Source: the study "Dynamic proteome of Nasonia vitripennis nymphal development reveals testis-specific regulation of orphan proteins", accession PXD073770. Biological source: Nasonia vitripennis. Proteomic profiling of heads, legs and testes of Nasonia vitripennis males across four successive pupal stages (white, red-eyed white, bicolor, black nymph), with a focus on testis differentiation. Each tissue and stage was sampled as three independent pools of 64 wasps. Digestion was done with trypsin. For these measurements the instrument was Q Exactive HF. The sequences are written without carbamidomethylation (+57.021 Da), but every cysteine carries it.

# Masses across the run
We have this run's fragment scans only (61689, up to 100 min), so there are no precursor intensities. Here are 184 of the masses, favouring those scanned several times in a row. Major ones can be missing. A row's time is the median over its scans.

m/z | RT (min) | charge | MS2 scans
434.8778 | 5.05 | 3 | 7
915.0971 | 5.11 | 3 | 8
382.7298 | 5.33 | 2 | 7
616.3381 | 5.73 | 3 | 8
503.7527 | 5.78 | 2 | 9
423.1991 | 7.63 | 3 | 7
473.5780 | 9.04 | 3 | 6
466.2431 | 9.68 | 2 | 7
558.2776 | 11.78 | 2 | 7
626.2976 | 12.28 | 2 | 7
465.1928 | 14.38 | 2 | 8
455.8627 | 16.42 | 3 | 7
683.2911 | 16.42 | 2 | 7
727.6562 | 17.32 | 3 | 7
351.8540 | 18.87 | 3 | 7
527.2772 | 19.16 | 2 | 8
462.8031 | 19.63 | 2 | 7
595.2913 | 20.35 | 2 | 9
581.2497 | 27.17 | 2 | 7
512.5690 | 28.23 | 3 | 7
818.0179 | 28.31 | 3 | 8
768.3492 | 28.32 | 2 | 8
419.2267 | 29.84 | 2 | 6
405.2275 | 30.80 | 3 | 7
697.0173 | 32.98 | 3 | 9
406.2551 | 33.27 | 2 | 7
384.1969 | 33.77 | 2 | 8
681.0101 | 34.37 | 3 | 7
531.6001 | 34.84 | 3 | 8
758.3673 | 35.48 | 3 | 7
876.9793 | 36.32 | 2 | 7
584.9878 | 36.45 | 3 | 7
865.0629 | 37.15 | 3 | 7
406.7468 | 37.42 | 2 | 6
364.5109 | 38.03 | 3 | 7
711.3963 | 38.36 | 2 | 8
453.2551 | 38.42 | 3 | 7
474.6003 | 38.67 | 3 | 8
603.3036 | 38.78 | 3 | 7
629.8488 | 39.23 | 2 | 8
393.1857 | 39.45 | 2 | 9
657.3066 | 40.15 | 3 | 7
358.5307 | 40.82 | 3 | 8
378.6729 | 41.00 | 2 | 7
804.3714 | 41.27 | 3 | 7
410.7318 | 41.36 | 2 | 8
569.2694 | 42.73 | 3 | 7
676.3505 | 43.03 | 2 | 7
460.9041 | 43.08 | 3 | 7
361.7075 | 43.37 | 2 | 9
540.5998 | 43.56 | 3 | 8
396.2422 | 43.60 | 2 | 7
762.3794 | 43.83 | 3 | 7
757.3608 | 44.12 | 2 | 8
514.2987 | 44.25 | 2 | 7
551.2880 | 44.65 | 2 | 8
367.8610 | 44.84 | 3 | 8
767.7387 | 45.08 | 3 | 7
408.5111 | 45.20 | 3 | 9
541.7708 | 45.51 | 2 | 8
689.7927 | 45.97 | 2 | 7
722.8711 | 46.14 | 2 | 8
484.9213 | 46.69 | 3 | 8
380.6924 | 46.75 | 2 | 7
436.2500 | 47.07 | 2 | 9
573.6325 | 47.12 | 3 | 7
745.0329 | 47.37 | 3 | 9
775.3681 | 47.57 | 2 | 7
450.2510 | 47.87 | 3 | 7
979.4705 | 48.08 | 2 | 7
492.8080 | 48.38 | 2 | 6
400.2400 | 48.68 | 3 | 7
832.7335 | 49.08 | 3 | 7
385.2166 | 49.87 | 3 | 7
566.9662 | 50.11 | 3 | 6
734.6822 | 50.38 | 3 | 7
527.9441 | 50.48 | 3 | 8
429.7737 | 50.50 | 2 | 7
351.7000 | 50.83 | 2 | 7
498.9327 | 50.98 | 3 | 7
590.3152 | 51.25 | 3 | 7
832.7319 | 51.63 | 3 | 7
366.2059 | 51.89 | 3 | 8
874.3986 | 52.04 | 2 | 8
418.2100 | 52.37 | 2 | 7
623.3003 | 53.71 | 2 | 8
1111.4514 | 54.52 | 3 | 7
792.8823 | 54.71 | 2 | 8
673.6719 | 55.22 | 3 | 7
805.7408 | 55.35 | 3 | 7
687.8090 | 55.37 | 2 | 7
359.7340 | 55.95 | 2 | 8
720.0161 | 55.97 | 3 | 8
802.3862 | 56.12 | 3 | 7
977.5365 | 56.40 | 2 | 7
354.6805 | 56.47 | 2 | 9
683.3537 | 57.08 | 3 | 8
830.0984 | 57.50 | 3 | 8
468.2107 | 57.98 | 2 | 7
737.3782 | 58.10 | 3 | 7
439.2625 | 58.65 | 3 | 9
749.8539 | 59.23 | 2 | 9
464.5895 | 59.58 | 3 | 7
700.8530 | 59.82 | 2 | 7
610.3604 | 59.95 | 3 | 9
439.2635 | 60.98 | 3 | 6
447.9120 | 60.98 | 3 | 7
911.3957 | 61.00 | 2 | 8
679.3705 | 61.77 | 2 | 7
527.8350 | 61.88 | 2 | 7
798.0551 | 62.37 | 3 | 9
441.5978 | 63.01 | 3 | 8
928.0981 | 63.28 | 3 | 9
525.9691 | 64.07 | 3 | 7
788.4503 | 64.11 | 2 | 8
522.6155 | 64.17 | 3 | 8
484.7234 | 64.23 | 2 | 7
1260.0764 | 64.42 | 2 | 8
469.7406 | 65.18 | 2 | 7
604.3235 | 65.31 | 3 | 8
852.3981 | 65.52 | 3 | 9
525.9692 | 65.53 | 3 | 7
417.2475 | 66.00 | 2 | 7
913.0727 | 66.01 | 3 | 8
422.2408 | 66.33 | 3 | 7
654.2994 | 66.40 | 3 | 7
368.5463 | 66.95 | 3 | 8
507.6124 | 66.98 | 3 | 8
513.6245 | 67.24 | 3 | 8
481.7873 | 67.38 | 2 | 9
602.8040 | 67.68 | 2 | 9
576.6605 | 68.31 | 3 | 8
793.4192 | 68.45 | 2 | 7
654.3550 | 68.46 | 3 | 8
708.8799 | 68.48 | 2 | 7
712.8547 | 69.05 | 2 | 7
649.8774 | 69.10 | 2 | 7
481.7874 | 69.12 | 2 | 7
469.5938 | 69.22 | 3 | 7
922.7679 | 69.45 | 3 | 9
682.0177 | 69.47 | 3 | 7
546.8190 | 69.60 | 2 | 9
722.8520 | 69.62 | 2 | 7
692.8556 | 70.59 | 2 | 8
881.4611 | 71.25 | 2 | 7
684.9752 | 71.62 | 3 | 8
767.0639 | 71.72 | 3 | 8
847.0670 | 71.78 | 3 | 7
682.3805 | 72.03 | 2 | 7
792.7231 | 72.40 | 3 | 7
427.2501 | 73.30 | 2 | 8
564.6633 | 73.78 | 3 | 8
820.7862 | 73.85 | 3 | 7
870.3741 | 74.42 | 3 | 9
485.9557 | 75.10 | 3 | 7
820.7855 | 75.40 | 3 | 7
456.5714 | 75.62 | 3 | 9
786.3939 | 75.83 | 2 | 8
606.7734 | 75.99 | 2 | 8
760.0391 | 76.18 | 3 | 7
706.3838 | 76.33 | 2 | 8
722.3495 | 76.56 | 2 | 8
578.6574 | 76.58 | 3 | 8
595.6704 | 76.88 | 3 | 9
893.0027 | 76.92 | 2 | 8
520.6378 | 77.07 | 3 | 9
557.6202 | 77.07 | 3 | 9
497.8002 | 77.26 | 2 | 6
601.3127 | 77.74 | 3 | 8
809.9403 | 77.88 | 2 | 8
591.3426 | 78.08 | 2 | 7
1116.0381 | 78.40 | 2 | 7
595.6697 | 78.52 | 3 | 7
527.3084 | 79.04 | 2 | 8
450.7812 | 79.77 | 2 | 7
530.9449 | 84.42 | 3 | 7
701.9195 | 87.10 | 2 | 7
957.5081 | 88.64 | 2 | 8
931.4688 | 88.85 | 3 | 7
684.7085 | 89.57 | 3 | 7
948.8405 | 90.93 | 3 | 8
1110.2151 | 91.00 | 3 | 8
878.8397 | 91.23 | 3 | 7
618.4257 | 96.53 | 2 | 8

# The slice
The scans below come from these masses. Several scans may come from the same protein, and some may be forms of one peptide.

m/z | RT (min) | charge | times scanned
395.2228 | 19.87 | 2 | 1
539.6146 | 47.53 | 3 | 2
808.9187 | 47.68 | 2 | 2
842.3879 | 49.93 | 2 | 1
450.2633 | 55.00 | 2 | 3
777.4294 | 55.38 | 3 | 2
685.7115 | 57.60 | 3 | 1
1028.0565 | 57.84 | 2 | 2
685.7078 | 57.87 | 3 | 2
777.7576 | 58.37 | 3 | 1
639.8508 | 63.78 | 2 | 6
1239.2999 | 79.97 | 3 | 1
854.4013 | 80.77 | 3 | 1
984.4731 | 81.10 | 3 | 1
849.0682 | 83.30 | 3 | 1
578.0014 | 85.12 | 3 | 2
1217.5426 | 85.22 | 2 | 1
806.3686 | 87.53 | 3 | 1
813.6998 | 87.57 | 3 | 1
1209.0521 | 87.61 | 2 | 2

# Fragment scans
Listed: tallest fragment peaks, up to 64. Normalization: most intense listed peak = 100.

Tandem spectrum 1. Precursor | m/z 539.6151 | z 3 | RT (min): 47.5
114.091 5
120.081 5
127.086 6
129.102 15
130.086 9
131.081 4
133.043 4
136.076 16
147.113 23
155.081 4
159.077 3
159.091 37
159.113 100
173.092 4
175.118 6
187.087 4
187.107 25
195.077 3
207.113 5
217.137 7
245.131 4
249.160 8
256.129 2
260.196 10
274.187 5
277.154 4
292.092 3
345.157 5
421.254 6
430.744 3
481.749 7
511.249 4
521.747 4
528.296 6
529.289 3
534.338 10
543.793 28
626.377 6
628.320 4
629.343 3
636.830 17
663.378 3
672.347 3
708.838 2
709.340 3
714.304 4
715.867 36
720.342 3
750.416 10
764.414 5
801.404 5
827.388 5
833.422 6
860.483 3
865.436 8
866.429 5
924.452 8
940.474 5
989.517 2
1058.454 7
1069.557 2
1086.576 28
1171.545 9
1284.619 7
Best candidate: SVSAWPESRDEIIK, high
Source protein: Peptidase M20 dimerisation domain-containing protein (A0A7M7HCK2)
Assignments: y1 at 147.113, y2 at 260.196, y7 at 860.483, y7^2 at 430.744, y8 at 989.517, y9 at 1086.576, y9^2 at 543.793, y10^2 at 636.830, y11^2 at 672.347, y12^2 at 715.867, b2 at 187.107, y1-H2O at 129.102, y1-NH3 at 130.086, y9-NH3 at 1069.557, b3-H2O at 256.129, a2 at 159.113, int. SA-CO at 131.081, int. SA at 159.077, int. SAW at 345.157, int. PESRDE at 714.304, immonium W at 159.091

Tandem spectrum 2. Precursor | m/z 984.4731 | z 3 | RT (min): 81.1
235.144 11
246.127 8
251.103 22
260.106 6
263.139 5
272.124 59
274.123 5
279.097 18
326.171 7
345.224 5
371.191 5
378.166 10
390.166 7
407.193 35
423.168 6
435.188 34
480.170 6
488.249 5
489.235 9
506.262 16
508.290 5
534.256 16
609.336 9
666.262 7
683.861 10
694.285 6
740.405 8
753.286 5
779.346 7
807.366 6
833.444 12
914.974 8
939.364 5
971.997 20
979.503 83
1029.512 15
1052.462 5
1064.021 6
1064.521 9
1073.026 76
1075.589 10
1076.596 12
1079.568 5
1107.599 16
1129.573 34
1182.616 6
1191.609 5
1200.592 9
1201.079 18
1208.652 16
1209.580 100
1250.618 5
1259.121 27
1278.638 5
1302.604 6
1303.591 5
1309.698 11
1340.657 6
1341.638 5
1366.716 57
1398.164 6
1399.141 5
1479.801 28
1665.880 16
Best candidate: GVDYVCISDNYWLGTTKPCITYGLR, high
Source protein: Peptidase M20 dimerisation domain-containing protein (A0A7M7HCK2)
Assignments: y3 at 345.224, y4 at 508.290, y5 at 609.336, y8 at 979.503, y9 at 1107.599, y10 at 1208.652, y11 at 1309.698, y12 at 1366.716, y12^2 at 683.861, y13 at 1479.801, y13^2 at 740.405, y14 at 1665.880, y14^2 at 833.444, y15^2 at 914.974, y16^2 at 971.997, y17^2 at 1029.512, y18^2 at 1073.026, y19^2 at 1129.573, y20^2 at 1209.580, y21^2 at 1259.121, y22^2 at 1340.657, y23^2 at 1398.164, b3 at 272.124, b4 at 435.188, b5 at 534.256, b6 at 694.285, b7 at 807.366, y18-H2O^2 at 1064.021, y18-NH3^2 at 1064.521, y20-NH3^2 at 1201.079, a4 at 407.193, a5 at 506.262, int. YV-CO at 235.144, int. CI-CO at 246.127, int. DY-CO at 251.103, int. VC at 260.106, int. YV at 263.139, int. CI at 274.123, int. DY at 279.097, int. VDY at 378.166, int. YVC at 423.168, int. SDNY at 480.170

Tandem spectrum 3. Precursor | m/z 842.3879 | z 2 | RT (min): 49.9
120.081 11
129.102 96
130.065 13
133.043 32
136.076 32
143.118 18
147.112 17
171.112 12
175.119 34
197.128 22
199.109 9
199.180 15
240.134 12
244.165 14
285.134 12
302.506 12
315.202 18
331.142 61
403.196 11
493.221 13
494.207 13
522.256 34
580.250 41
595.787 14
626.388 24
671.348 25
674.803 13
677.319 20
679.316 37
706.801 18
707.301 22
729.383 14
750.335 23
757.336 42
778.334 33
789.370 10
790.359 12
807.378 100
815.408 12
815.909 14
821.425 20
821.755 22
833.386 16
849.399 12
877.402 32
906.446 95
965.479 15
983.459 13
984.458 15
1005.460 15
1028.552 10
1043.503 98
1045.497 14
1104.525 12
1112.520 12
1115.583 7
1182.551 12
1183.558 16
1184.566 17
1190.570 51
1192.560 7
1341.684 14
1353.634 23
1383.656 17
Best candidate: GICYFHVQVSCASR, high
Source protein: Peptidase M20 dimerisation domain-containing protein (A0A7M7HCK2)
Assignments: y1 at 175.119, y4 at 493.221, y5 at 580.250, y6 at 679.316, y7 at 807.378, y8 at 906.446, y9 at 1043.503, y9^2 at 522.256, y10 at 1190.570, y10^2 at 595.787, y11 at 1353.634, y11^2 at 677.319, y12^2 at 757.336, b2 at 171.112, b3 at 331.142, b4 at 494.207, b6 at 778.334, b7 at 877.402, b8 at 1005.460, b9 at 1104.525, y7-H2O at 789.370, a2 at 143.118, a6 at 750.335, prec-H2O^2 at 833.386, int. FH at 285.134, immonium F at 120.081, immonium C(cam) at 133.043, immonium Y at 136.076

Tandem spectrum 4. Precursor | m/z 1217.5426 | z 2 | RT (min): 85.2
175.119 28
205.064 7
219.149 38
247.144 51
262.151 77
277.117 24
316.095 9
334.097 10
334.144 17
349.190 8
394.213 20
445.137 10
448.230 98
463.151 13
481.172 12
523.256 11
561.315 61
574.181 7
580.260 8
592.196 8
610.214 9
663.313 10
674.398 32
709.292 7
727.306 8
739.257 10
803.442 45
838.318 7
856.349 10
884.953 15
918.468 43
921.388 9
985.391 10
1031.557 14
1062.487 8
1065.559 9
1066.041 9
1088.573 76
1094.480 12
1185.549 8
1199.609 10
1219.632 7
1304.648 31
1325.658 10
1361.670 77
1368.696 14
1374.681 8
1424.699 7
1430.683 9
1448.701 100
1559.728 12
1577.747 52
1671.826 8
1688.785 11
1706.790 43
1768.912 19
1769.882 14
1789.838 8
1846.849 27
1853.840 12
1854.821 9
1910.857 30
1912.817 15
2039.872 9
Best candidate: FVFEGM(ox)EESGSEGLDELLWSR at M+1, high
Source protein: Peptidase M20 dimerisation domain-containing protein (A0A7M7HCK2)
Assignments: y1 at 175.119, y2 at 262.151, y3 at 448.230, y4 at 561.315, y5 at 674.398, y6 at 803.442, y7 at 918.468, y8 at 1031.557, y9 at 1088.573, y11 at 1304.648, y12 at 1361.670, y13 at 1448.701, y14 at 1577.747, y15 at 1706.790, y17 at 1910.857, y18 at 2039.872, b2 at 247.144, b3 at 394.213, b4 at 523.256, b6 at 727.306, b7 at 856.349, b8 at 985.391, y10-H2O at 1199.609, y13-H2O at 1430.683, y14-H2O at 1559.728, y15-H2O at 1688.785, y17-CH4SO at 1846.849, b6-CH4SO at 663.313, a2 at 219.149, int. GM(ox) at 205.064, int. FE at 277.117, int. EGM(ox)E at 463.151, int. FEGM(ox) at 481.172

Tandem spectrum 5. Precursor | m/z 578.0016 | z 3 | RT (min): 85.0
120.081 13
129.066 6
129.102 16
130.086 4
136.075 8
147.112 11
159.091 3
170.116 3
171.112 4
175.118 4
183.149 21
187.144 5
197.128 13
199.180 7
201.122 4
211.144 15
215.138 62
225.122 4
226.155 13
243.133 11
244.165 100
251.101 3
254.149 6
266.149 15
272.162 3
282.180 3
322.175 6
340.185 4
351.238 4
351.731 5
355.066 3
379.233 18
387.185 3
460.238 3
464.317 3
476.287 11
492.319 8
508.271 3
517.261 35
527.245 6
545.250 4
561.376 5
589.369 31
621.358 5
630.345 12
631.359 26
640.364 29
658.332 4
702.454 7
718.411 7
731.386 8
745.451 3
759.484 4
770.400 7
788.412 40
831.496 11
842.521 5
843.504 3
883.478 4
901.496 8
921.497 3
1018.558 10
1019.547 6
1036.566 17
Best candidate: EIPLPPALLGTLGTDPK, high
Source protein: Peptidase M20 dimerisation domain-containing protein (A0A7M7HCK2)
Assignments: y1 at 147.112, y2 at 244.165, y4 at 460.238, y5 at 517.261, y6 at 630.345, y7 at 731.386, y8 at 788.412, y9 at 901.496, y13^2 at 640.364, b2 at 243.133, b3 at 340.185, b7 at 718.411, b8 at 831.496, y1-H2O at 129.102, y1-NH3 at 130.086, y2-H2O at 226.155, y8-H2O at 770.400, y9-H2O at 883.478, y13-H2O^2 at 631.359, b2-H2O at 225.122, b3-H2O at 322.175, a2 at 215.138, int. LG at 171.112, int. IP-CO at 183.149, int. IP at 211.144, int. LGT-H2O at 254.149, int. PPA at 266.149, int. LGT at 272.162, int. PAL at 282.180, int. LPPA at 379.233, int. LGTD at 387.185, int. PLPPA at 476.287, int. PPALL at 492.319, int. PLPPAL at 589.369

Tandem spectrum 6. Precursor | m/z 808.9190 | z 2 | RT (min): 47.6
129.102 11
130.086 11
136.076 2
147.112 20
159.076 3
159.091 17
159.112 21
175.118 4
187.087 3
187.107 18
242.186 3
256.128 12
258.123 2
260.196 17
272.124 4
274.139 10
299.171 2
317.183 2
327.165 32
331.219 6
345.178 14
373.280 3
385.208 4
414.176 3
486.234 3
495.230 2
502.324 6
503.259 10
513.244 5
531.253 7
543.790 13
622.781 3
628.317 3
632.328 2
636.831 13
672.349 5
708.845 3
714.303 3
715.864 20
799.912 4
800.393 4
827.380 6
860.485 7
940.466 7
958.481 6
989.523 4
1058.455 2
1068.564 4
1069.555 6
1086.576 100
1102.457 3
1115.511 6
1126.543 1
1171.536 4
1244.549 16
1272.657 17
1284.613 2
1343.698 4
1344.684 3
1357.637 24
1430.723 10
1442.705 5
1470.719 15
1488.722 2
Same neutral mass as scan 1, in a different charge state and at about the same time. Shared peaks include that scan's y2, y7, y8, y9, y9^2, y10^2, y11^2 and y12^2.
Best candidate: SVSAWPESRDEIIK, high
Source protein: Peptidase M20 dimerisation domain-containing protein (A0A7M7HCK2)
Assignments: y1 at 147.112, y2 at 260.196, y3 at 373.280, y4 at 502.324, y7 at 860.485, y8 at 989.523, y9 at 1086.576, y9^2 at 543.790, y10 at 1272.657, y10^2 at 636.831, y11 at 1343.698, y11^2 at 672.349, y12 at 1430.723, y12^2 at 715.864, b2 at 187.107, b3 at 274.139, b4 at 345.178, b5 at 531.253, b10 at 1115.511, b11 at 1244.549, b11^2 at 622.781, b12 at 1357.637, b13 at 1470.719, y1-H2O at 129.102, y1-NH3 at 130.086, y2-H2O at 242.186, y9-H2O at 1068.564, y9-NH3 at 1069.555, b3-H2O at 256.128, b4-H2O at 327.165, b5-H2O at 513.244, a2 at 159.112, a4 at 317.183, a5 at 503.259, prec-H2O^2 at 799.912, prec-NH3^2 at 800.393, int. SA at 159.076, int. AW at 258.123, int. PESRDE at 714.303, immonium W at 159.091

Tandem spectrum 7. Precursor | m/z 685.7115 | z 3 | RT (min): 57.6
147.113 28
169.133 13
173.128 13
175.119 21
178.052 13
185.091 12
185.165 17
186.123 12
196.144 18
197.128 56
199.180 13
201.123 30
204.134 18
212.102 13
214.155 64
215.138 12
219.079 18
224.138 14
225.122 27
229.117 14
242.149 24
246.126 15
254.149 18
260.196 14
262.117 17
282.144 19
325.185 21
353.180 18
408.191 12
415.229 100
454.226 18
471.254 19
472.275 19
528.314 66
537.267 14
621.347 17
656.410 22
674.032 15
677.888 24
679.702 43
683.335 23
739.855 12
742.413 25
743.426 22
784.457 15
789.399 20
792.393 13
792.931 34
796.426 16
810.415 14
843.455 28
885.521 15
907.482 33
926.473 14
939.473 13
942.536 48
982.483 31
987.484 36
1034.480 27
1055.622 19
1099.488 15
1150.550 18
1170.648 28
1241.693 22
Best candidate: QLGATTELADLGTQKLPNGK, fairly high
Source protein: Peptidase M20 dimerisation domain-containing protein (A0A7M7HCK2)
Assignments: y1 at 147.113, y2 at 204.134, y4 at 415.229, y5 at 528.314, y6 at 656.410, y8 at 885.521, y9 at 942.536, y10 at 1055.622, y11 at 1170.648, y12 at 1241.693, y12^2 at 621.347, y13^2 at 677.888, y14^2 at 742.413, y15^2 at 792.931, y16^2 at 843.455, y18^2 at 907.482, b2 at 242.149, b5 at 471.254, y2-H2O at 186.123, b2-H2O at 224.138, b2-NH3 at 225.122, b3-NH3 at 282.144, b4-NH3 at 353.180, b5-NH3 at 454.226, b7-H2O at 683.335, b8-H2O at 796.426, b10-H2O at 982.483, a2 at 214.155, prec-H2O^3 at 679.702, int. DL-CO at 201.123, int. PN at 212.102, int. DL at 229.117, int. LPN at 325.185

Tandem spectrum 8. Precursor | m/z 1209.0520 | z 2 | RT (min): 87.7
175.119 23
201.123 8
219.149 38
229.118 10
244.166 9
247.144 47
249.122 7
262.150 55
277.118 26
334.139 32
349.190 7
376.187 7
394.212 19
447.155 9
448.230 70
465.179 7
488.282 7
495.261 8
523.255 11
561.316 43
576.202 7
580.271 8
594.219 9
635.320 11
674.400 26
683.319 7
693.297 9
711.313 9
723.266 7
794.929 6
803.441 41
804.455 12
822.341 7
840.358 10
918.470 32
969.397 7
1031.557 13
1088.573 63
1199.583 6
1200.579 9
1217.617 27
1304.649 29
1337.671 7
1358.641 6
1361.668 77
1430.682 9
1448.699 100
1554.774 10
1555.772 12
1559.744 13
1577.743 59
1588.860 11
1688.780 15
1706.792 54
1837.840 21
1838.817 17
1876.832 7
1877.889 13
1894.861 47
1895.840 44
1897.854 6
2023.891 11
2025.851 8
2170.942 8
Best candidate: FVFEGMEESGSEGLDELLWSR, high
Source protein: Peptidase M20 dimerisation domain-containing protein (A0A7M7HCK2)
Assignments: y1 at 175.119, y2 at 262.150, y3 at 448.230, y4 at 561.316, y5 at 674.400, y6 at 803.441, y7 at 918.470, y8 at 1031.557, y9 at 1088.573, y10 at 1217.617, y11 at 1304.649, y12 at 1361.668, y13 at 1448.699, y14 at 1577.743, y15 at 1706.792, y16 at 1837.840, y17 at 1894.861, y18 at 2023.891, y19 at 2170.942, b2 at 247.144, b3 at 394.212, b4 at 523.255, b5 at 580.271, b6 at 711.313, b7 at 840.358, b8 at 969.397, y10-NH3 at 1200.579, y13-H2O at 1430.682, y14-H2O at 1559.744, y15-H2O at 1688.780, y17-H2O at 1876.832, b7-H2O at 822.341, a2 at 219.149, a4 at 495.261, a6 at 683.319, int. LD-CO at 201.123, int. LD at 229.118, int. FE-CO at 249.122, int. FE at 277.118, int. FEG at 334.139, int. VFE at 376.187, int. EGME at 447.155, int. FEGM at 465.179

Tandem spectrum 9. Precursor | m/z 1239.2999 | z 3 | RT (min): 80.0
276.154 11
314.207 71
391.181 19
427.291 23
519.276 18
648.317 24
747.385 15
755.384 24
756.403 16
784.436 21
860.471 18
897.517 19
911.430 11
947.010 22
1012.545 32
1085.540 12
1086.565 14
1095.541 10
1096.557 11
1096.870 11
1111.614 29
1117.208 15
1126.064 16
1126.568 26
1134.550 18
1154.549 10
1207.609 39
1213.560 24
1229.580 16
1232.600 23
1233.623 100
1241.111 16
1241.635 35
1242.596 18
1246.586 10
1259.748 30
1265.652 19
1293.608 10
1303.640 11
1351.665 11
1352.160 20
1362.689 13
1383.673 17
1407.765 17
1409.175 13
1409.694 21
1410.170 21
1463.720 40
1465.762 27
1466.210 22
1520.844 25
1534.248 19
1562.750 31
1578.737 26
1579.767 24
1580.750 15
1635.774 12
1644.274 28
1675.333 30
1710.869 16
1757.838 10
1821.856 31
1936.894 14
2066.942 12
Best candidate: TVLIYGHLDVQPALKEDGWDTEPFELVEKDEK at M+2, high
Source protein: Peptidase M20 dimerisation domain-containing protein (A0A7M7HCK2)
Assignments: y2 at 276.154, y3 at 391.181, y4 at 519.276, y5 at 648.317, y6 at 747.385, y7 at 860.471, y10 at 1233.623, y11 at 1362.689, y12 at 1463.720, y13 at 1578.737, y15 at 1821.856, y15^2 at 911.430, y16 at 1936.894, y23^2 at 1351.665, y24^2 at 1409.175, y26^2 at 1534.248, y27^2 at 1562.750, y28^2 at 1644.274, b3 at 314.207, b4 at 427.291, b7 at 784.436, b8 at 897.517, b9 at 1012.545, b10 at 1111.614, b13 at 1407.765, b14 at 1520.844, b17^2 at 947.010, b20^2 at 1126.064, b22^2 at 1241.111, y21-NH3^2 at 1229.580, y22-NH3^2 at 1293.608, y28-NH3^2 at 1635.774, b30-H2O^2 at 1710.869, b20^2 iso1 at 1126.568, y23^2 iso1 at 1352.160

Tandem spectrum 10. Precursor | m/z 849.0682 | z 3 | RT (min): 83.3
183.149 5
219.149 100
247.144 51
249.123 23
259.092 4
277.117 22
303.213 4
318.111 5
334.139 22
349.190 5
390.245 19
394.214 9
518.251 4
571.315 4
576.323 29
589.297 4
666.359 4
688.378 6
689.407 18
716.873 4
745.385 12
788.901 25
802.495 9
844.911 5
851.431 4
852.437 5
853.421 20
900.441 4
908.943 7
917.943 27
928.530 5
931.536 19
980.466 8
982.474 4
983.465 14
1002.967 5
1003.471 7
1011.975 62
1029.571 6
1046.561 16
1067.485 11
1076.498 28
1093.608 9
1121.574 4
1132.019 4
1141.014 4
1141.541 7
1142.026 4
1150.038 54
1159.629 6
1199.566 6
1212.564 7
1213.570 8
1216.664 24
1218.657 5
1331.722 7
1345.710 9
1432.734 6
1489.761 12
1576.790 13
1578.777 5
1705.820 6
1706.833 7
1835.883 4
Against scan 8, this peptide measures about 128.09 Da heavier. Recurring here: that scan's b2 and b3. Moved by the same mass: scan 8's y1 to 303.213 (y2 here), y2 to 390.245 (y3 here), y3 to 576.323 (y4 here), y4 to 689.407 (y5 here), y5 to 802.495 (y6 here).
Best candidate: FVFEGMEESGSEGLDELLWSRK, high
Source protein: Peptidase M20 dimerisation domain-containing protein (A0A7M7HCK2)
Assignments: y2 at 303.213, y3 at 390.245, y4 at 576.323, y5 at 689.407, y6 at 802.495, y7 at 931.536, y8 at 1046.561, y10 at 1216.664, y11 at 1345.710, y12 at 1432.734, y12^2 at 716.873, y13 at 1489.761, y13^2 at 745.385, y14 at 1576.790, y14^2 at 788.901, y15 at 1705.820, y15^2 at 853.421, y16^2 at 917.943, y17^2 at 983.465, y18^2 at 1011.975, y19^2 at 1076.498, y20^2 at 1150.038, y21^2 at 1199.566, b2 at 247.144, b3 at 394.214, y9-H2O^2 at 571.315, y15-NH3^2 at 844.911, y16-H2O^2 at 908.943, y18-H2O^2 at 1002.967, y18-NH3^2 at 1003.471, y19-H2O^2 at 1067.485, y20-H2O^2 at 1141.014, a2 at 219.149, int. FE-CO at 249.123, int. EE at 259.092, int. FE at 277.117, int. EGM at 318.111, int. FEG at 334.139, y15 iso1 at 1706.833

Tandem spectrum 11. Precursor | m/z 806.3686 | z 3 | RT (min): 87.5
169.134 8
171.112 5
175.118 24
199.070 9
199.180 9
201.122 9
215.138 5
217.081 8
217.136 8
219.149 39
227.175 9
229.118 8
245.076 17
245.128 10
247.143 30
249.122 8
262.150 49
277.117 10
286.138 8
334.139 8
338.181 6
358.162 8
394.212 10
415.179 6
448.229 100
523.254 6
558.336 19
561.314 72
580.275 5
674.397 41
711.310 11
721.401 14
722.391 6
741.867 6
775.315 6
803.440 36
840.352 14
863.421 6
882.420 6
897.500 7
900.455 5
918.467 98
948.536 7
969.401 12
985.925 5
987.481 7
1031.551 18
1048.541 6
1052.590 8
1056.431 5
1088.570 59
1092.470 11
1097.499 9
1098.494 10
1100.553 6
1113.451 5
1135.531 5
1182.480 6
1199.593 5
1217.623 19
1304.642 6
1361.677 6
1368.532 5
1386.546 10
Same neutral mass as scan 8, at another charge and at about the same time. The peaks in common include that scan's y5, y6, y7, y8, y9, y10, y11 and y12.
Best candidate: FVFEGMEESGSEGLDELLWSR, high
Source protein: Peptidase M20 dimerisation domain-containing protein (A0A7M7HCK2)
Assignments: y1 at 175.118, y2 at 262.150, y3 at 448.229, y4 at 561.314, y5 at 674.397, y6 at 803.440, y7 at 918.467, y8 at 1031.551, y9 at 1088.570, y10 at 1217.623, y11 at 1304.642, y12 at 1361.677, b2 at 247.143, b3 at 394.212, b4 at 523.254, b5 at 580.275, b6 at 711.310, b7 at 840.352, b8 at 969.401, b9 at 1056.431, b10 at 1113.451, b13 at 1386.546, y7-H2O at 900.455, y10-H2O at 1199.593, b11-H2O at 1182.480, b13-H2O at 1368.532, a2 at 219.149, int. GL at 171.112, int. ES-H2O at 199.070, int. LL-CO at 199.180, int. LD-CO at 201.122, int. ES at 217.081, int. LL at 227.175, int. LD at 229.118, int. DE at 245.076, int. FE-CO at 249.122, int. FE at 277.117, int. GLD at 286.138, int. FEG at 334.139, int. LDE at 358.162, int. EGLD at 415.179

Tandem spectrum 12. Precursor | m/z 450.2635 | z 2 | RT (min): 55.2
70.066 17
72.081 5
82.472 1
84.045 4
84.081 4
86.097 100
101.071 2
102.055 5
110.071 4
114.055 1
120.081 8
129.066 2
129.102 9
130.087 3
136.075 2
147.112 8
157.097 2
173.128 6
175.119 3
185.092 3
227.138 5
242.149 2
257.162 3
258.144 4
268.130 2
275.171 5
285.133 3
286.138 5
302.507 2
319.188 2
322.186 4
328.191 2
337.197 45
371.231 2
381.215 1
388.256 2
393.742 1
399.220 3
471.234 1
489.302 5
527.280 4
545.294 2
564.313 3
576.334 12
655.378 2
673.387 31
Best candidate: (ac)-ALPSTLQK, high
Source protein: Peptidase M20 dimerisation domain-containing protein (A0A7M7HCK2)
Assignments: y1 at 147.112, y2 at 275.171, y3 at 388.256, y4 at 489.302, y5 at 576.334, y6 at 673.387, y6^2 at 337.197, y7^2 at 393.742, b1 at 114.055, b2 at 227.138, y1-H2O at 129.102, y1-NH3 at 130.087, y2-H2O at 257.162, y2-NH3 at 258.144, y3-NH3 at 371.231, y6-H2O at 655.378, y6-H2O^2 at 328.191, int. PS-CO at 157.097, int. PS at 185.092, int. LQ at 242.149, int. PST-H2O at 268.130, int. PST at 286.138, int. LPST at 399.220, int. PSTLQ at 527.280, immonium P at 70.066, immonium Q-NH3 at 84.045, immonium K-NH3 at 84.081, immonium L/I at 86.097, immonium Q at 101.071

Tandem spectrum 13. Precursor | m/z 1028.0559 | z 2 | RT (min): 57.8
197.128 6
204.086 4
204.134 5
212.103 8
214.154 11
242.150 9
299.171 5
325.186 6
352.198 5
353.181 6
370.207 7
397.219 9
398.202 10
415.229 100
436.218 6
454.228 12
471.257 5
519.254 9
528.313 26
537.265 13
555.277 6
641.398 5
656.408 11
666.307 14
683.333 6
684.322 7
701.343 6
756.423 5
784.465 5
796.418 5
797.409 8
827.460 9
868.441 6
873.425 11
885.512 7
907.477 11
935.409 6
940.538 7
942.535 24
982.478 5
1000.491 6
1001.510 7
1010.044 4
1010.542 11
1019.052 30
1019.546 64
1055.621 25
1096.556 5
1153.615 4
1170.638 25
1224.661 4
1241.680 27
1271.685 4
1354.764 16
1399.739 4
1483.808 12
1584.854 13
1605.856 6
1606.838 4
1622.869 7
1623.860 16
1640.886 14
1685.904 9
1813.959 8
The same neutral mass as scan 7, in a different charge state and at about the same time. Shared peaks include scan 7's y5, y6, y8, y9, y10, y11, y12 and y18^2.
Best candidate: QLGATTELADLGTQKLPNGK, high
Source protein: Peptidase M20 dimerisation domain-containing protein (A0A7M7HCK2)
Assignments: y2 at 204.134, y4 at 415.229, y5 at 528.313, y6 at 656.408, y7 at 784.465, y8 at 885.512, y9 at 942.535, y10 at 1055.621, y11 at 1170.638, y12 at 1241.680, y13 at 1354.764, y14 at 1483.808, y15 at 1584.854, y16 at 1685.904, y18 at 1813.959, y18^2 at 907.477, b2 at 242.150, b3 at 299.171, b4 at 370.207, b5 at 471.257, b7 at 701.343, b10 at 1000.491, b16 at 1640.886, y4-H2O at 397.219, y4-NH3 at 398.202, y11-NH3 at 1153.615, y12-NH3 at 1224.661, b4-H2O at 352.198, b4-NH3 at 353.181, b5-NH3 at 454.228, b6-NH3 at 555.277, b7-H2O at 683.333, b7-NH3 at 684.322, b8-H2O at 796.418, b8-NH3 at 797.409, b9-NH3 at 868.441, b10-H2O at 982.478, b11-NH3 at 1096.556, b16-H2O at 1622.869, b16-NH3 at 1623.860, a2 at 214.154, prec-H2O^2 at 1019.052, prec-NH3^2 at 1019.546, int. PN at 212.103, int. LPN at 325.186

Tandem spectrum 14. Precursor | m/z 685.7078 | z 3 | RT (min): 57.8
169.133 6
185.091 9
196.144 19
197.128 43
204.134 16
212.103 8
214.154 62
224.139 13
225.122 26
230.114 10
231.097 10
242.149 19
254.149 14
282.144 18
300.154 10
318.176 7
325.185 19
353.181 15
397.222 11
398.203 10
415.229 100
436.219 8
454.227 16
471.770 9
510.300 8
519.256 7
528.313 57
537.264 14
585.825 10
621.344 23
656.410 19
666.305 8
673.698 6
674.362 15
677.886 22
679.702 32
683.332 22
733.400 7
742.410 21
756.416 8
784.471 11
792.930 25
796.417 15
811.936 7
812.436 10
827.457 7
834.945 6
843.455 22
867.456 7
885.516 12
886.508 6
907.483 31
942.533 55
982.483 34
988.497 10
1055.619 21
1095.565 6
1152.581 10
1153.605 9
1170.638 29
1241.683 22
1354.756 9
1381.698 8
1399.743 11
Same neutral mass as scan 13, in a different charge state and at about the same time. Shared peaks include scan 13's y7, y8, y9, y10, y11, y12, y13 and y18^2.
Best candidate: QLGATTELADLGTQKLPNGK, high
Source protein: Peptidase M20 dimerisation domain-containing protein (A0A7M7HCK2)
Assignments: y2 at 204.134, y3 at 318.176, y4 at 415.229, y5 at 528.313, y6 at 656.410, y7 at 784.471, y8 at 885.516, y9 at 942.533, y9^2 at 471.770, y10 at 1055.619, y11 at 1170.638, y11^2 at 585.825, y12 at 1241.683, y12^2 at 621.344, y13 at 1354.756, y13^2 at 677.886, y14^2 at 742.410, y15^2 at 792.930, y16^2 at 843.455, y18^2 at 907.483, b2 at 242.149, y4-NH3 at 398.203, y14-H2O^2 at 733.400, y16-NH3^2 at 834.945, b2-H2O at 224.139, b2-NH3 at 225.122, b3-NH3 at 282.144, b4-NH3 at 353.181, b5-NH3 at 454.227, b7-H2O at 683.332, b8-H2O at 796.417, b9-H2O at 867.456, b10-H2O at 982.483, b11-H2O at 1095.565, b12-H2O at 1152.581, b14-H2O at 1381.698, b16-H2O^2 at 811.936, b16-NH3^2 at 812.436, a2 at 214.154, prec-H2O^3 at 679.702, int. PN at 212.103, int. TQ at 230.114, int. TE at 231.097, int. LAD at 300.154, int. LPN at 325.185

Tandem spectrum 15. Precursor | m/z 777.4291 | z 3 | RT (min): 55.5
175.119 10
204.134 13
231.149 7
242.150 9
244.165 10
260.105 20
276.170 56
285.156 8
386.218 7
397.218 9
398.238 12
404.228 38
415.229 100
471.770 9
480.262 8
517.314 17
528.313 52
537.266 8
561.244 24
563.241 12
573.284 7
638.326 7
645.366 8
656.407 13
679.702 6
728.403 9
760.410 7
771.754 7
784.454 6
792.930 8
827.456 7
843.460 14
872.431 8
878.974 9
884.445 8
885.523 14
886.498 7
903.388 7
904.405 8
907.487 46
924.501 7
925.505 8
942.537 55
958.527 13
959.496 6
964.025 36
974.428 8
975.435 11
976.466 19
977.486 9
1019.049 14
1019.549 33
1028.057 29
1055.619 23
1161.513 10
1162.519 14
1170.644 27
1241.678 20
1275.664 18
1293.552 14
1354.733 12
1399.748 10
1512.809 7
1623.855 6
Compared with scan 7, the neutral mass is about 275.15 Da heavier. The peaks in common include that scan's y8, y9, y10, y11, y12, y15^2, y16^2 and y18^2. Shifted by that mass: that scan's b2 to 517.314 (b4 here).
Best candidate: FKQLGATTELADLGTQKLPNGK, high
Source protein: Peptidase M20 dimerisation domain-containing protein (A0A7M7HCK2)
Assignments: y2 at 204.134, y4 at 415.229, y5 at 528.313, y6 at 656.407, y8 at 885.523, y9 at 942.537, y9^2 at 471.770, y10 at 1055.619, y11 at 1170.644, y12 at 1241.678, y15^2 at 792.930, y16^2 at 843.460, y17^2 at 878.974, y18^2 at 907.487, y19^2 at 964.025, y20^2 at 1028.057, b2 at 276.170, b3 at 404.228, b4 at 517.314, b6 at 645.366, b12 at 1275.664, b12^2 at 638.326, b18^2 at 958.527, y4-H2O at 397.218, y9-NH3 at 925.505, y20-H2O^2 at 1019.049, y20-NH3^2 at 1019.549, b3-H2O at 386.218, b7-H2O at 728.403, prec-NH3^3 at 771.754, int. QL at 242.150

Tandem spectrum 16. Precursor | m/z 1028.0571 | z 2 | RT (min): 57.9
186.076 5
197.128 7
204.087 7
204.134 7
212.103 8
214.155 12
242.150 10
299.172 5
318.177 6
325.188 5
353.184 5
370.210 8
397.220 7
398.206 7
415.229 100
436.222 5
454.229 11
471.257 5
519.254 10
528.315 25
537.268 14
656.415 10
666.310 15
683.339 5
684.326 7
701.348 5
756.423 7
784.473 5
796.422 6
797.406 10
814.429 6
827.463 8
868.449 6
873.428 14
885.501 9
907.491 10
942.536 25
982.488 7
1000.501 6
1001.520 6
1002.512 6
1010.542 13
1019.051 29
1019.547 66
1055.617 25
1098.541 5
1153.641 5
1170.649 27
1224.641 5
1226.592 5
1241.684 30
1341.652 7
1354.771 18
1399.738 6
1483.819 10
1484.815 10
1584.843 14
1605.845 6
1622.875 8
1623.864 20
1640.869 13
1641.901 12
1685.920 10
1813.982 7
Same neutral mass as scan 14, at another charge and at about the same time. The peaks in common include scan 14's y6, y7, y9, y10, y11, y12, y13 and y18^2.
Best candidate: QLGATTELADLGTQKLPNGK, high
Source protein: Peptidase M20 dimerisation domain-containing protein (A0A7M7HCK2)
Assignments: y2 at 204.134, y3 at 318.177, y4 at 415.229, y5 at 528.315, y6 at 656.415, y7 at 784.473, y9 at 942.536, y10 at 1055.617, y11 at 1170.649, y12 at 1241.684, y13 at 1354.771, y14 at 1483.819, y15 at 1584.843, y16 at 1685.920, y18 at 1813.982, y18^2 at 907.491, b2 at 242.150, b3 at 299.172, b4 at 370.210, b5 at 471.257, b7 at 701.348, b8 at 814.429, b10 at 1000.501, b16 at 1640.869, y4-H2O at 397.220, y4-NH3 at 398.206, y11-NH3 at 1153.641, y12-NH3 at 1224.641, b4-NH3 at 353.184, b5-NH3 at 454.229, b7-H2O at 683.339, b7-NH3 at 684.326, b8-H2O at 796.422, b8-NH3 at 797.406, b9-NH3 at 868.449, b10-H2O at 982.488, b16-H2O at 1622.875, b16-NH3 at 1623.864, a2 at 214.155, prec-H2O^2 at 1019.051, prec-NH3^2 at 1019.547, int. PN at 212.103, int. LPN at 325.188, y14 iso1 at 1484.815

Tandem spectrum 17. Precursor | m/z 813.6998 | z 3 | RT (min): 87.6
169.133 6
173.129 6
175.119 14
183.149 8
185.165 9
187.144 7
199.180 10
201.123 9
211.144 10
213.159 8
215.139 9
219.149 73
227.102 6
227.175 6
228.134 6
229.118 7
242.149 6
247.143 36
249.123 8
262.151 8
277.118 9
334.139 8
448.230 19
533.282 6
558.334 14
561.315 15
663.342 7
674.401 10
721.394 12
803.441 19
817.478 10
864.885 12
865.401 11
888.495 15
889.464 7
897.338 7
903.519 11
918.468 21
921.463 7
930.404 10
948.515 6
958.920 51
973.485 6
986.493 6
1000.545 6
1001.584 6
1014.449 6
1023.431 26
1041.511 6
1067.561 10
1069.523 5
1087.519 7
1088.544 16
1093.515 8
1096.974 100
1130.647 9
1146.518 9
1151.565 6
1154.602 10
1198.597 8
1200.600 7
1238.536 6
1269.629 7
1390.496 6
Relative to scan 8, this peptide measures about 21.99 Da heavier. The peaks in common include scan 8's b2, y1, y2, y3, y4, y5, y6 and y7.
Best candidate: FVFEGMEESGSEGLDELLWSR with a sodium ion in place of a proton (+21.982 Da) (unlocalised), fairly high
Source protein: Peptidase M20 dimerisation domain-containing protein (A0A7M7HCK2)
Assignments: y1 at 175.119, y2 at 262.151, y3 at 448.230, y4 at 561.315, y5 at 674.401, y6 at 803.441, y7 at 918.468, y15^2 at 864.885, y16^2 at 930.404, y17^2 at 958.920, y18^2 at 1023.431, y19^2 at 1096.974, y20^2 at 1146.518, b2 at 247.143, a2 at 219.149, int. LL-CO at 199.180, int. LD-CO at 201.123, int. LL at 227.175, int. LD at 229.118, int. FE-CO at 249.123, int. FE at 277.118, int. FEG at 334.139

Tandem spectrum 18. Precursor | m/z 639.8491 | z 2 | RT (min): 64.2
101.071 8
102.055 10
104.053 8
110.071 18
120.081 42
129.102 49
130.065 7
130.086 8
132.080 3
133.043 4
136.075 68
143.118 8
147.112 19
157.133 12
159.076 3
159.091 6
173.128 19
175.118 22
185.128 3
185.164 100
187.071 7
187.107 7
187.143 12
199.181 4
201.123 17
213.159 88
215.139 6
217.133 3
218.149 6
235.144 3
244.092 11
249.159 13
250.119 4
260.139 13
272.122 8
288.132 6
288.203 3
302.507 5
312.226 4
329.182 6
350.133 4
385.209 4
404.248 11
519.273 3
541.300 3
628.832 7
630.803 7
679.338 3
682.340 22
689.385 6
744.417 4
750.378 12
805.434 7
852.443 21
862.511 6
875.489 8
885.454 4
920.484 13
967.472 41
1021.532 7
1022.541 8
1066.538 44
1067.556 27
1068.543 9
Best candidate: VLVDGIYDSVAK, high
Source protein: Peptidase M20 dimerisation domain-containing protein (A0A7M7HCK2)
Assignments: y1 at 147.112, y2 at 218.149, y4 at 404.248, y5 at 519.273, y6 at 682.340, y8 at 852.443, y9 at 967.472, y10 at 1066.538, b2 at 213.159, b3 at 312.226, y1-H2O at 129.102, y1-NH3 at 130.086, y2-NH3 at 201.123, a2 at 185.164, int. SV at 187.107, int. VDG at 272.122, int. LVDG at 385.209, immonium Y at 136.075

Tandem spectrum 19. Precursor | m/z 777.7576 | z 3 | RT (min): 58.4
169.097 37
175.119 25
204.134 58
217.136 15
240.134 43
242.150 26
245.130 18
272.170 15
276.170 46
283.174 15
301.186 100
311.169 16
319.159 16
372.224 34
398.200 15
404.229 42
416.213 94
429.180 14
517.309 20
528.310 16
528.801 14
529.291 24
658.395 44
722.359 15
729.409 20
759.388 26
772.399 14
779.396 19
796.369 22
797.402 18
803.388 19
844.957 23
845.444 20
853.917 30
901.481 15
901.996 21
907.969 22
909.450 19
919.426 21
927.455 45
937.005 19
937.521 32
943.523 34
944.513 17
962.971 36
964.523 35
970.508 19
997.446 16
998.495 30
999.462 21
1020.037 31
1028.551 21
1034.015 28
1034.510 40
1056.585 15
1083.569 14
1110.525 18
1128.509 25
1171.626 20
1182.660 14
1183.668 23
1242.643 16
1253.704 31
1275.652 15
Relative to scan 15, the neutral mass is about 0.99 Da heavier. The peaks in common include that scan's b2, b3, b4, b12 and y2. Moved by the same mass: scan 15's y4 to 416.213, y5 to 529.291, y9 to 943.523, y10 to 1056.585, y11 to 1171.626.
Best candidate: FKQLGATTELADLGTQKLPN(deam)GK, fairly high
Source protein: Peptidase M20 dimerisation domain-containing protein (A0A7M7HCK2)
Assignments: y2 at 204.134, y3 at 319.159, y4 at 416.213, y5 at 529.291, y9 at 943.523, y10 at 1056.585, y10^2 at 528.801, y11 at 1171.626, y18^2 at 907.969, y19^2 at 964.523, y20^2 at 1028.551, b2 at 276.170, b3 at 404.229, b4 at 517.309, b12 at 1275.652, b17^2 at 901.996, y4-H2O at 398.200, y20-NH3^2 at 1020.037, int. LGA at 242.150

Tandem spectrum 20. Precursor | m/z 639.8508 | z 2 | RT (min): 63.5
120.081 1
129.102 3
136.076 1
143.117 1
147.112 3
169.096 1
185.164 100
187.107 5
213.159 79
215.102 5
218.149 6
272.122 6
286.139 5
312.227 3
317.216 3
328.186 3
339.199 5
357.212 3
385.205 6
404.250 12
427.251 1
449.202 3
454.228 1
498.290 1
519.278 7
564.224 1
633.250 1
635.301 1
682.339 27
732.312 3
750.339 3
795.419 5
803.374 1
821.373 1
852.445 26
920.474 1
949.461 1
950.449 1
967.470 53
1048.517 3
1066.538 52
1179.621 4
The same precursor as scan 18. Shared peaks include that scan's y1, y2, y4, y5, y6, y8, y9 and y10.
Best candidate: VLVDGIYDSVAK, high
Source protein: Peptidase M20 dimerisation domain-containing protein (A0A7M7HCK2)
Assignments: y1 at 147.112, y2 at 218.149, y3 at 317.216, y4 at 404.250, y5 at 519.278, y6 at 682.339, y7 at 795.419, y8 at 852.445, y9 at 967.470, y10 at 1066.538, y11 at 1179.621, b2 at 213.159, b3 at 312.227, b4 at 427.251, y1-H2O at 129.102, y9-H2O at 949.461, y9-NH3 at 950.449, a2 at 185.164, int. SV-H2O at 169.096, int. SV at 187.107, int. VD at 215.102, int. VDG at 272.122, int. DGI at 286.139, int. LVD at 328.186, int. LVDG at 385.205, int. DGIY at 449.202, immonium Y at 136.076

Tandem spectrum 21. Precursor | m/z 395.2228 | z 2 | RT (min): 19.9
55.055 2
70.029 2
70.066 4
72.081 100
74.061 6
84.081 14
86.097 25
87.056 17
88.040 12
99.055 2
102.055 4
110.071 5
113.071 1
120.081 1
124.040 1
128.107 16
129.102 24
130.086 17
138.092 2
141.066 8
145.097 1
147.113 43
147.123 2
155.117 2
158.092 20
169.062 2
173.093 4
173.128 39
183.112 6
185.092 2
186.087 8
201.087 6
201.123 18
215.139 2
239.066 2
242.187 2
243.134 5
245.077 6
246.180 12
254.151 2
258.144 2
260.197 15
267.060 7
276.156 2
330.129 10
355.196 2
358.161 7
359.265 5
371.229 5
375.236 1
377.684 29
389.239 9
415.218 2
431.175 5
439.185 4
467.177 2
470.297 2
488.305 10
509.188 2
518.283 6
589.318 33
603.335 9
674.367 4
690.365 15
Best candidate: VTAEELK, high
Source protein: Peptidase M20 dimerisation domain-containing protein (A0A7M7HCK2)
Assignments: y1 at 147.113, y2 at 260.197, y3 at 389.239, y4 at 518.283, y5 at 589.318, y6 at 690.365, b2 at 201.123, y1-H2O at 129.102, y1-NH3 at 130.086, y2-H2O at 242.187, y3-H2O at 371.229, b2-H2O at 183.112, b3-H2O at 254.151, a2 at 173.128, int. TA-CO at 145.097, int. TA at 173.093, int. AE at 201.087, int. EL-CO at 215.139, int. EL at 243.134, int. AEE at 330.129, int. TAEE at 431.175, immonium V at 72.081, immonium T at 74.061, immonium K-NH3 at 84.081, immonium L/I at 86.097, immonium E at 102.055

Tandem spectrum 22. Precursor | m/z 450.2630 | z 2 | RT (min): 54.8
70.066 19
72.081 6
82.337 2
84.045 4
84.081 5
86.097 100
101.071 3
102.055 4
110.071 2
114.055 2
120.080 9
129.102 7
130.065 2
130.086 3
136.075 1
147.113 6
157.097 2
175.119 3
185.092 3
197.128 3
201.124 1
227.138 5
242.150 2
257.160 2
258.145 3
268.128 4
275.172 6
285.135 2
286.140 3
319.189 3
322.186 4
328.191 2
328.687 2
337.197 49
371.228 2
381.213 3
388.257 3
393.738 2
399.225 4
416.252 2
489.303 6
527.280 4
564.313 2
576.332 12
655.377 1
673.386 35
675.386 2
Same precursor as scan 12 and at about the same time. The peaks in common include that scan's y1, y2, y3, y4, y5, y6, y6^2 and y7^2.
Best candidate: (ac)-ALPSTLQK, high
Source protein: Peptidase M20 dimerisation domain-containing protein (A0A7M7HCK2)
Assignments: y1 at 147.113, y2 at 275.172, y3 at 388.257, y4 at 489.303, y5 at 576.332, y6 at 673.386, y6^2 at 337.197, y7^2 at 393.738, b1 at 114.055, b2 at 227.138, y1-H2O at 129.102, y1-NH3 at 130.086, y2-H2O at 257.160, y2-NH3 at 258.145, y3-NH3 at 371.228, y6-H2O at 655.377, y6-H2O^2 at 328.191, y6-NH3^2 at 328.687, int. PS-CO at 157.097, int. PS at 185.092, int. LQ at 242.150, int. PST-H2O at 268.128, int. PST at 286.140, int. LPST at 399.225, int. PSTLQ at 527.280, immonium P at 70.066, immonium Q-NH3 at 84.045, immonium K-NH3 at 84.081, immonium L/I at 86.097, immonium Q at 101.071

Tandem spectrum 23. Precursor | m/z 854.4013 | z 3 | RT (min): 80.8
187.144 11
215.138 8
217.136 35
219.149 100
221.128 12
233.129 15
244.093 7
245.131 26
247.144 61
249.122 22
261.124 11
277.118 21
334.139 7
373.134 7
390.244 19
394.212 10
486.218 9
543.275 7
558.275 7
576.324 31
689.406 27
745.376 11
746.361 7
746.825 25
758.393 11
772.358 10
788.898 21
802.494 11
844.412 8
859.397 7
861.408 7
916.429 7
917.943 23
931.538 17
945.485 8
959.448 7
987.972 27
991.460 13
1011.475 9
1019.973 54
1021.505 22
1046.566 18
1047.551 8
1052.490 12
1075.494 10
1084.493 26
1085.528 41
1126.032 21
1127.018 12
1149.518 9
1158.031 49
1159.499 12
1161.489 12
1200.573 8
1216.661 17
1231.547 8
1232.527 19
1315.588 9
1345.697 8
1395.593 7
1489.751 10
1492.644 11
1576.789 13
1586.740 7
Relative to scan 10, this peptide measures about 16.00 Da heavier. The peaks in common include scan 10's y8, y10, y11, y13, y13^2, y14, y14^2 and y16^2. Moved by the same mass, divided by the ion's charge: that scan's y17^2 to 991.460, y18^2 to 1019.973, y19^2 to 1084.493, y20^2 to 1158.031.
Best candidate: FVFEGM(ox)EESGSEGLDELLWSRK, high
Source protein: Peptidase M20 dimerisation domain-containing protein (A0A7M7HCK2)
Assignments: y3 at 390.244, y4 at 576.324, y5 at 689.406, y6 at 802.494, y7 at 931.538, y8 at 1046.566, y10 at 1216.661, y11 at 1345.697, y13 at 1489.751, y13^2 at 745.376, y14 at 1576.789, y14^2 at 788.898, y16^2 at 917.943, y17^2 at 991.460, y18^2 at 1019.973, y19^2 at 1084.493, y20^2 at 1158.031, y20^3 at 772.358, b2 at 247.144, b3 at 394.212, y15-H2O^2 at 844.412, y18-CH4SO^2 at 987.972, y18-NH3^2 at 1011.475, y19-CH4SO^2 at 1052.490, y19-H2O^2 at 1075.494, y20-CH4SO^2 at 1126.032, y20-NH3^2 at 1149.518, a2 at 219.149, int. FE-CO at 249.122, int. FE at 277.118, int. FEG at 334.139

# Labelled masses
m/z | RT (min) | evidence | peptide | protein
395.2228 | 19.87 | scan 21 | VTAEELK | Peptidase M20 dimerisation domain-containing protein (A0A7M7HCK2)
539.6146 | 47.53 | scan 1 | SVSAWPESRDEIIK | Peptidase M20 dimerisation domain-containing protein (A0A7M7HCK2)
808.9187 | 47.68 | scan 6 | SVSAWPESRDEIIK | Peptidase M20 dimerisation domain-containing protein (A0A7M7HCK2)
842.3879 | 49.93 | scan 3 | GICYFHVQVSCASR | Peptidase M20 dimerisation domain-containing protein (A0A7M7HCK2)
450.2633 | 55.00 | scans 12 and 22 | (ac)-ALPSTLQK | Peptidase M20 dimerisation domain-containing protein (A0A7M7HCK2)
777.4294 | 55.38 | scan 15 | FKQLGATTELADLGTQKLPNGK | Peptidase M20 dimerisation domain-containing protein (A0A7M7HCK2)
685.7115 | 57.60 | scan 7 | QLGATTELADLGTQKLPNGK | Peptidase M20 dimerisation domain-containing protein (A0A7M7HCK2)
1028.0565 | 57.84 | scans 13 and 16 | QLGATTELADLGTQKLPNGK | Peptidase M20 dimerisation domain-containing protein (A0A7M7HCK2)
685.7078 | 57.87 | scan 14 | QLGATTELADLGTQKLPNGK | Peptidase M20 dimerisation domain-containing protein (A0A7M7HCK2)
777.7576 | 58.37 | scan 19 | FKQLGATTELADLGTQKLPN(deam)GK | Peptidase M20 dimerisation domain-containing protein (A0A7M7HCK2)
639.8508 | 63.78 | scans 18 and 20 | VLVDGIYDSVAK | Peptidase M20 dimerisation domain-containing protein (A0A7M7HCK2)
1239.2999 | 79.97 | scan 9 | TVLIYGHLDVQPALKEDGWDTEPFELVEKDEK at M+2 | Peptidase M20 dimerisation domain-containing protein (A0A7M7HCK2)
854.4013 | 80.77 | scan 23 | FVFEGM(ox)EESGSEGLDELLWSRK | Peptidase M20 dimerisation domain-containing protein (A0A7M7HCK2)
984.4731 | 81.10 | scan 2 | GVDYVCISDNYWLGTTKPCITYGLR | Peptidase M20 dimerisation domain-containing protein (A0A7M7HCK2)
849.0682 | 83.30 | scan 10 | FVFEGMEESGSEGLDELLWSRK | Peptidase M20 dimerisation domain-containing protein (A0A7M7HCK2)
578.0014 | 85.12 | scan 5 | EIPLPPALLGTLGTDPK | Peptidase M20 dimerisation domain-containing protein (A0A7M7HCK2)
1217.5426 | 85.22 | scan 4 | FVFEGM(ox)EESGSEGLDELLWSR at M+1 | Peptidase M20 dimerisation domain-containing protein (A0A7M7HCK2)
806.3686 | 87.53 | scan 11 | FVFEGMEESGSEGLDELLWSR | Peptidase M20 dimerisation domain-containing protein (A0A7M7HCK2)
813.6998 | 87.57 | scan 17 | FVFEGMEESGSEGLDELLWSR and a sodium ion in place of a proton (+21.982 Da), position not fixed by the fragments | Peptidase M20 dimerisation domain-containing protein (A0A7M7HCK2)
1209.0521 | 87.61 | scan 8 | FVFEGMEESGSEGLDELLWSR | Peptidase M20 dimerisation domain-containing protein (A0A7M7HCK2)

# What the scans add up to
- Scans 1, 2, 3, 4, 5, 6, 7, 8, 9, 10, 11, 12, 13, 14, 15, 16, 17, 18, 19, 20, 21, 22 and 23: 12 peptides of Peptidase M20 dimerisation domain-containing protein (A0A7M7HCK2). These scans cover residues 2-9, 33-46, 55-93, 96-127, 163-184, 190-228 and 260-278 of its 477 residues.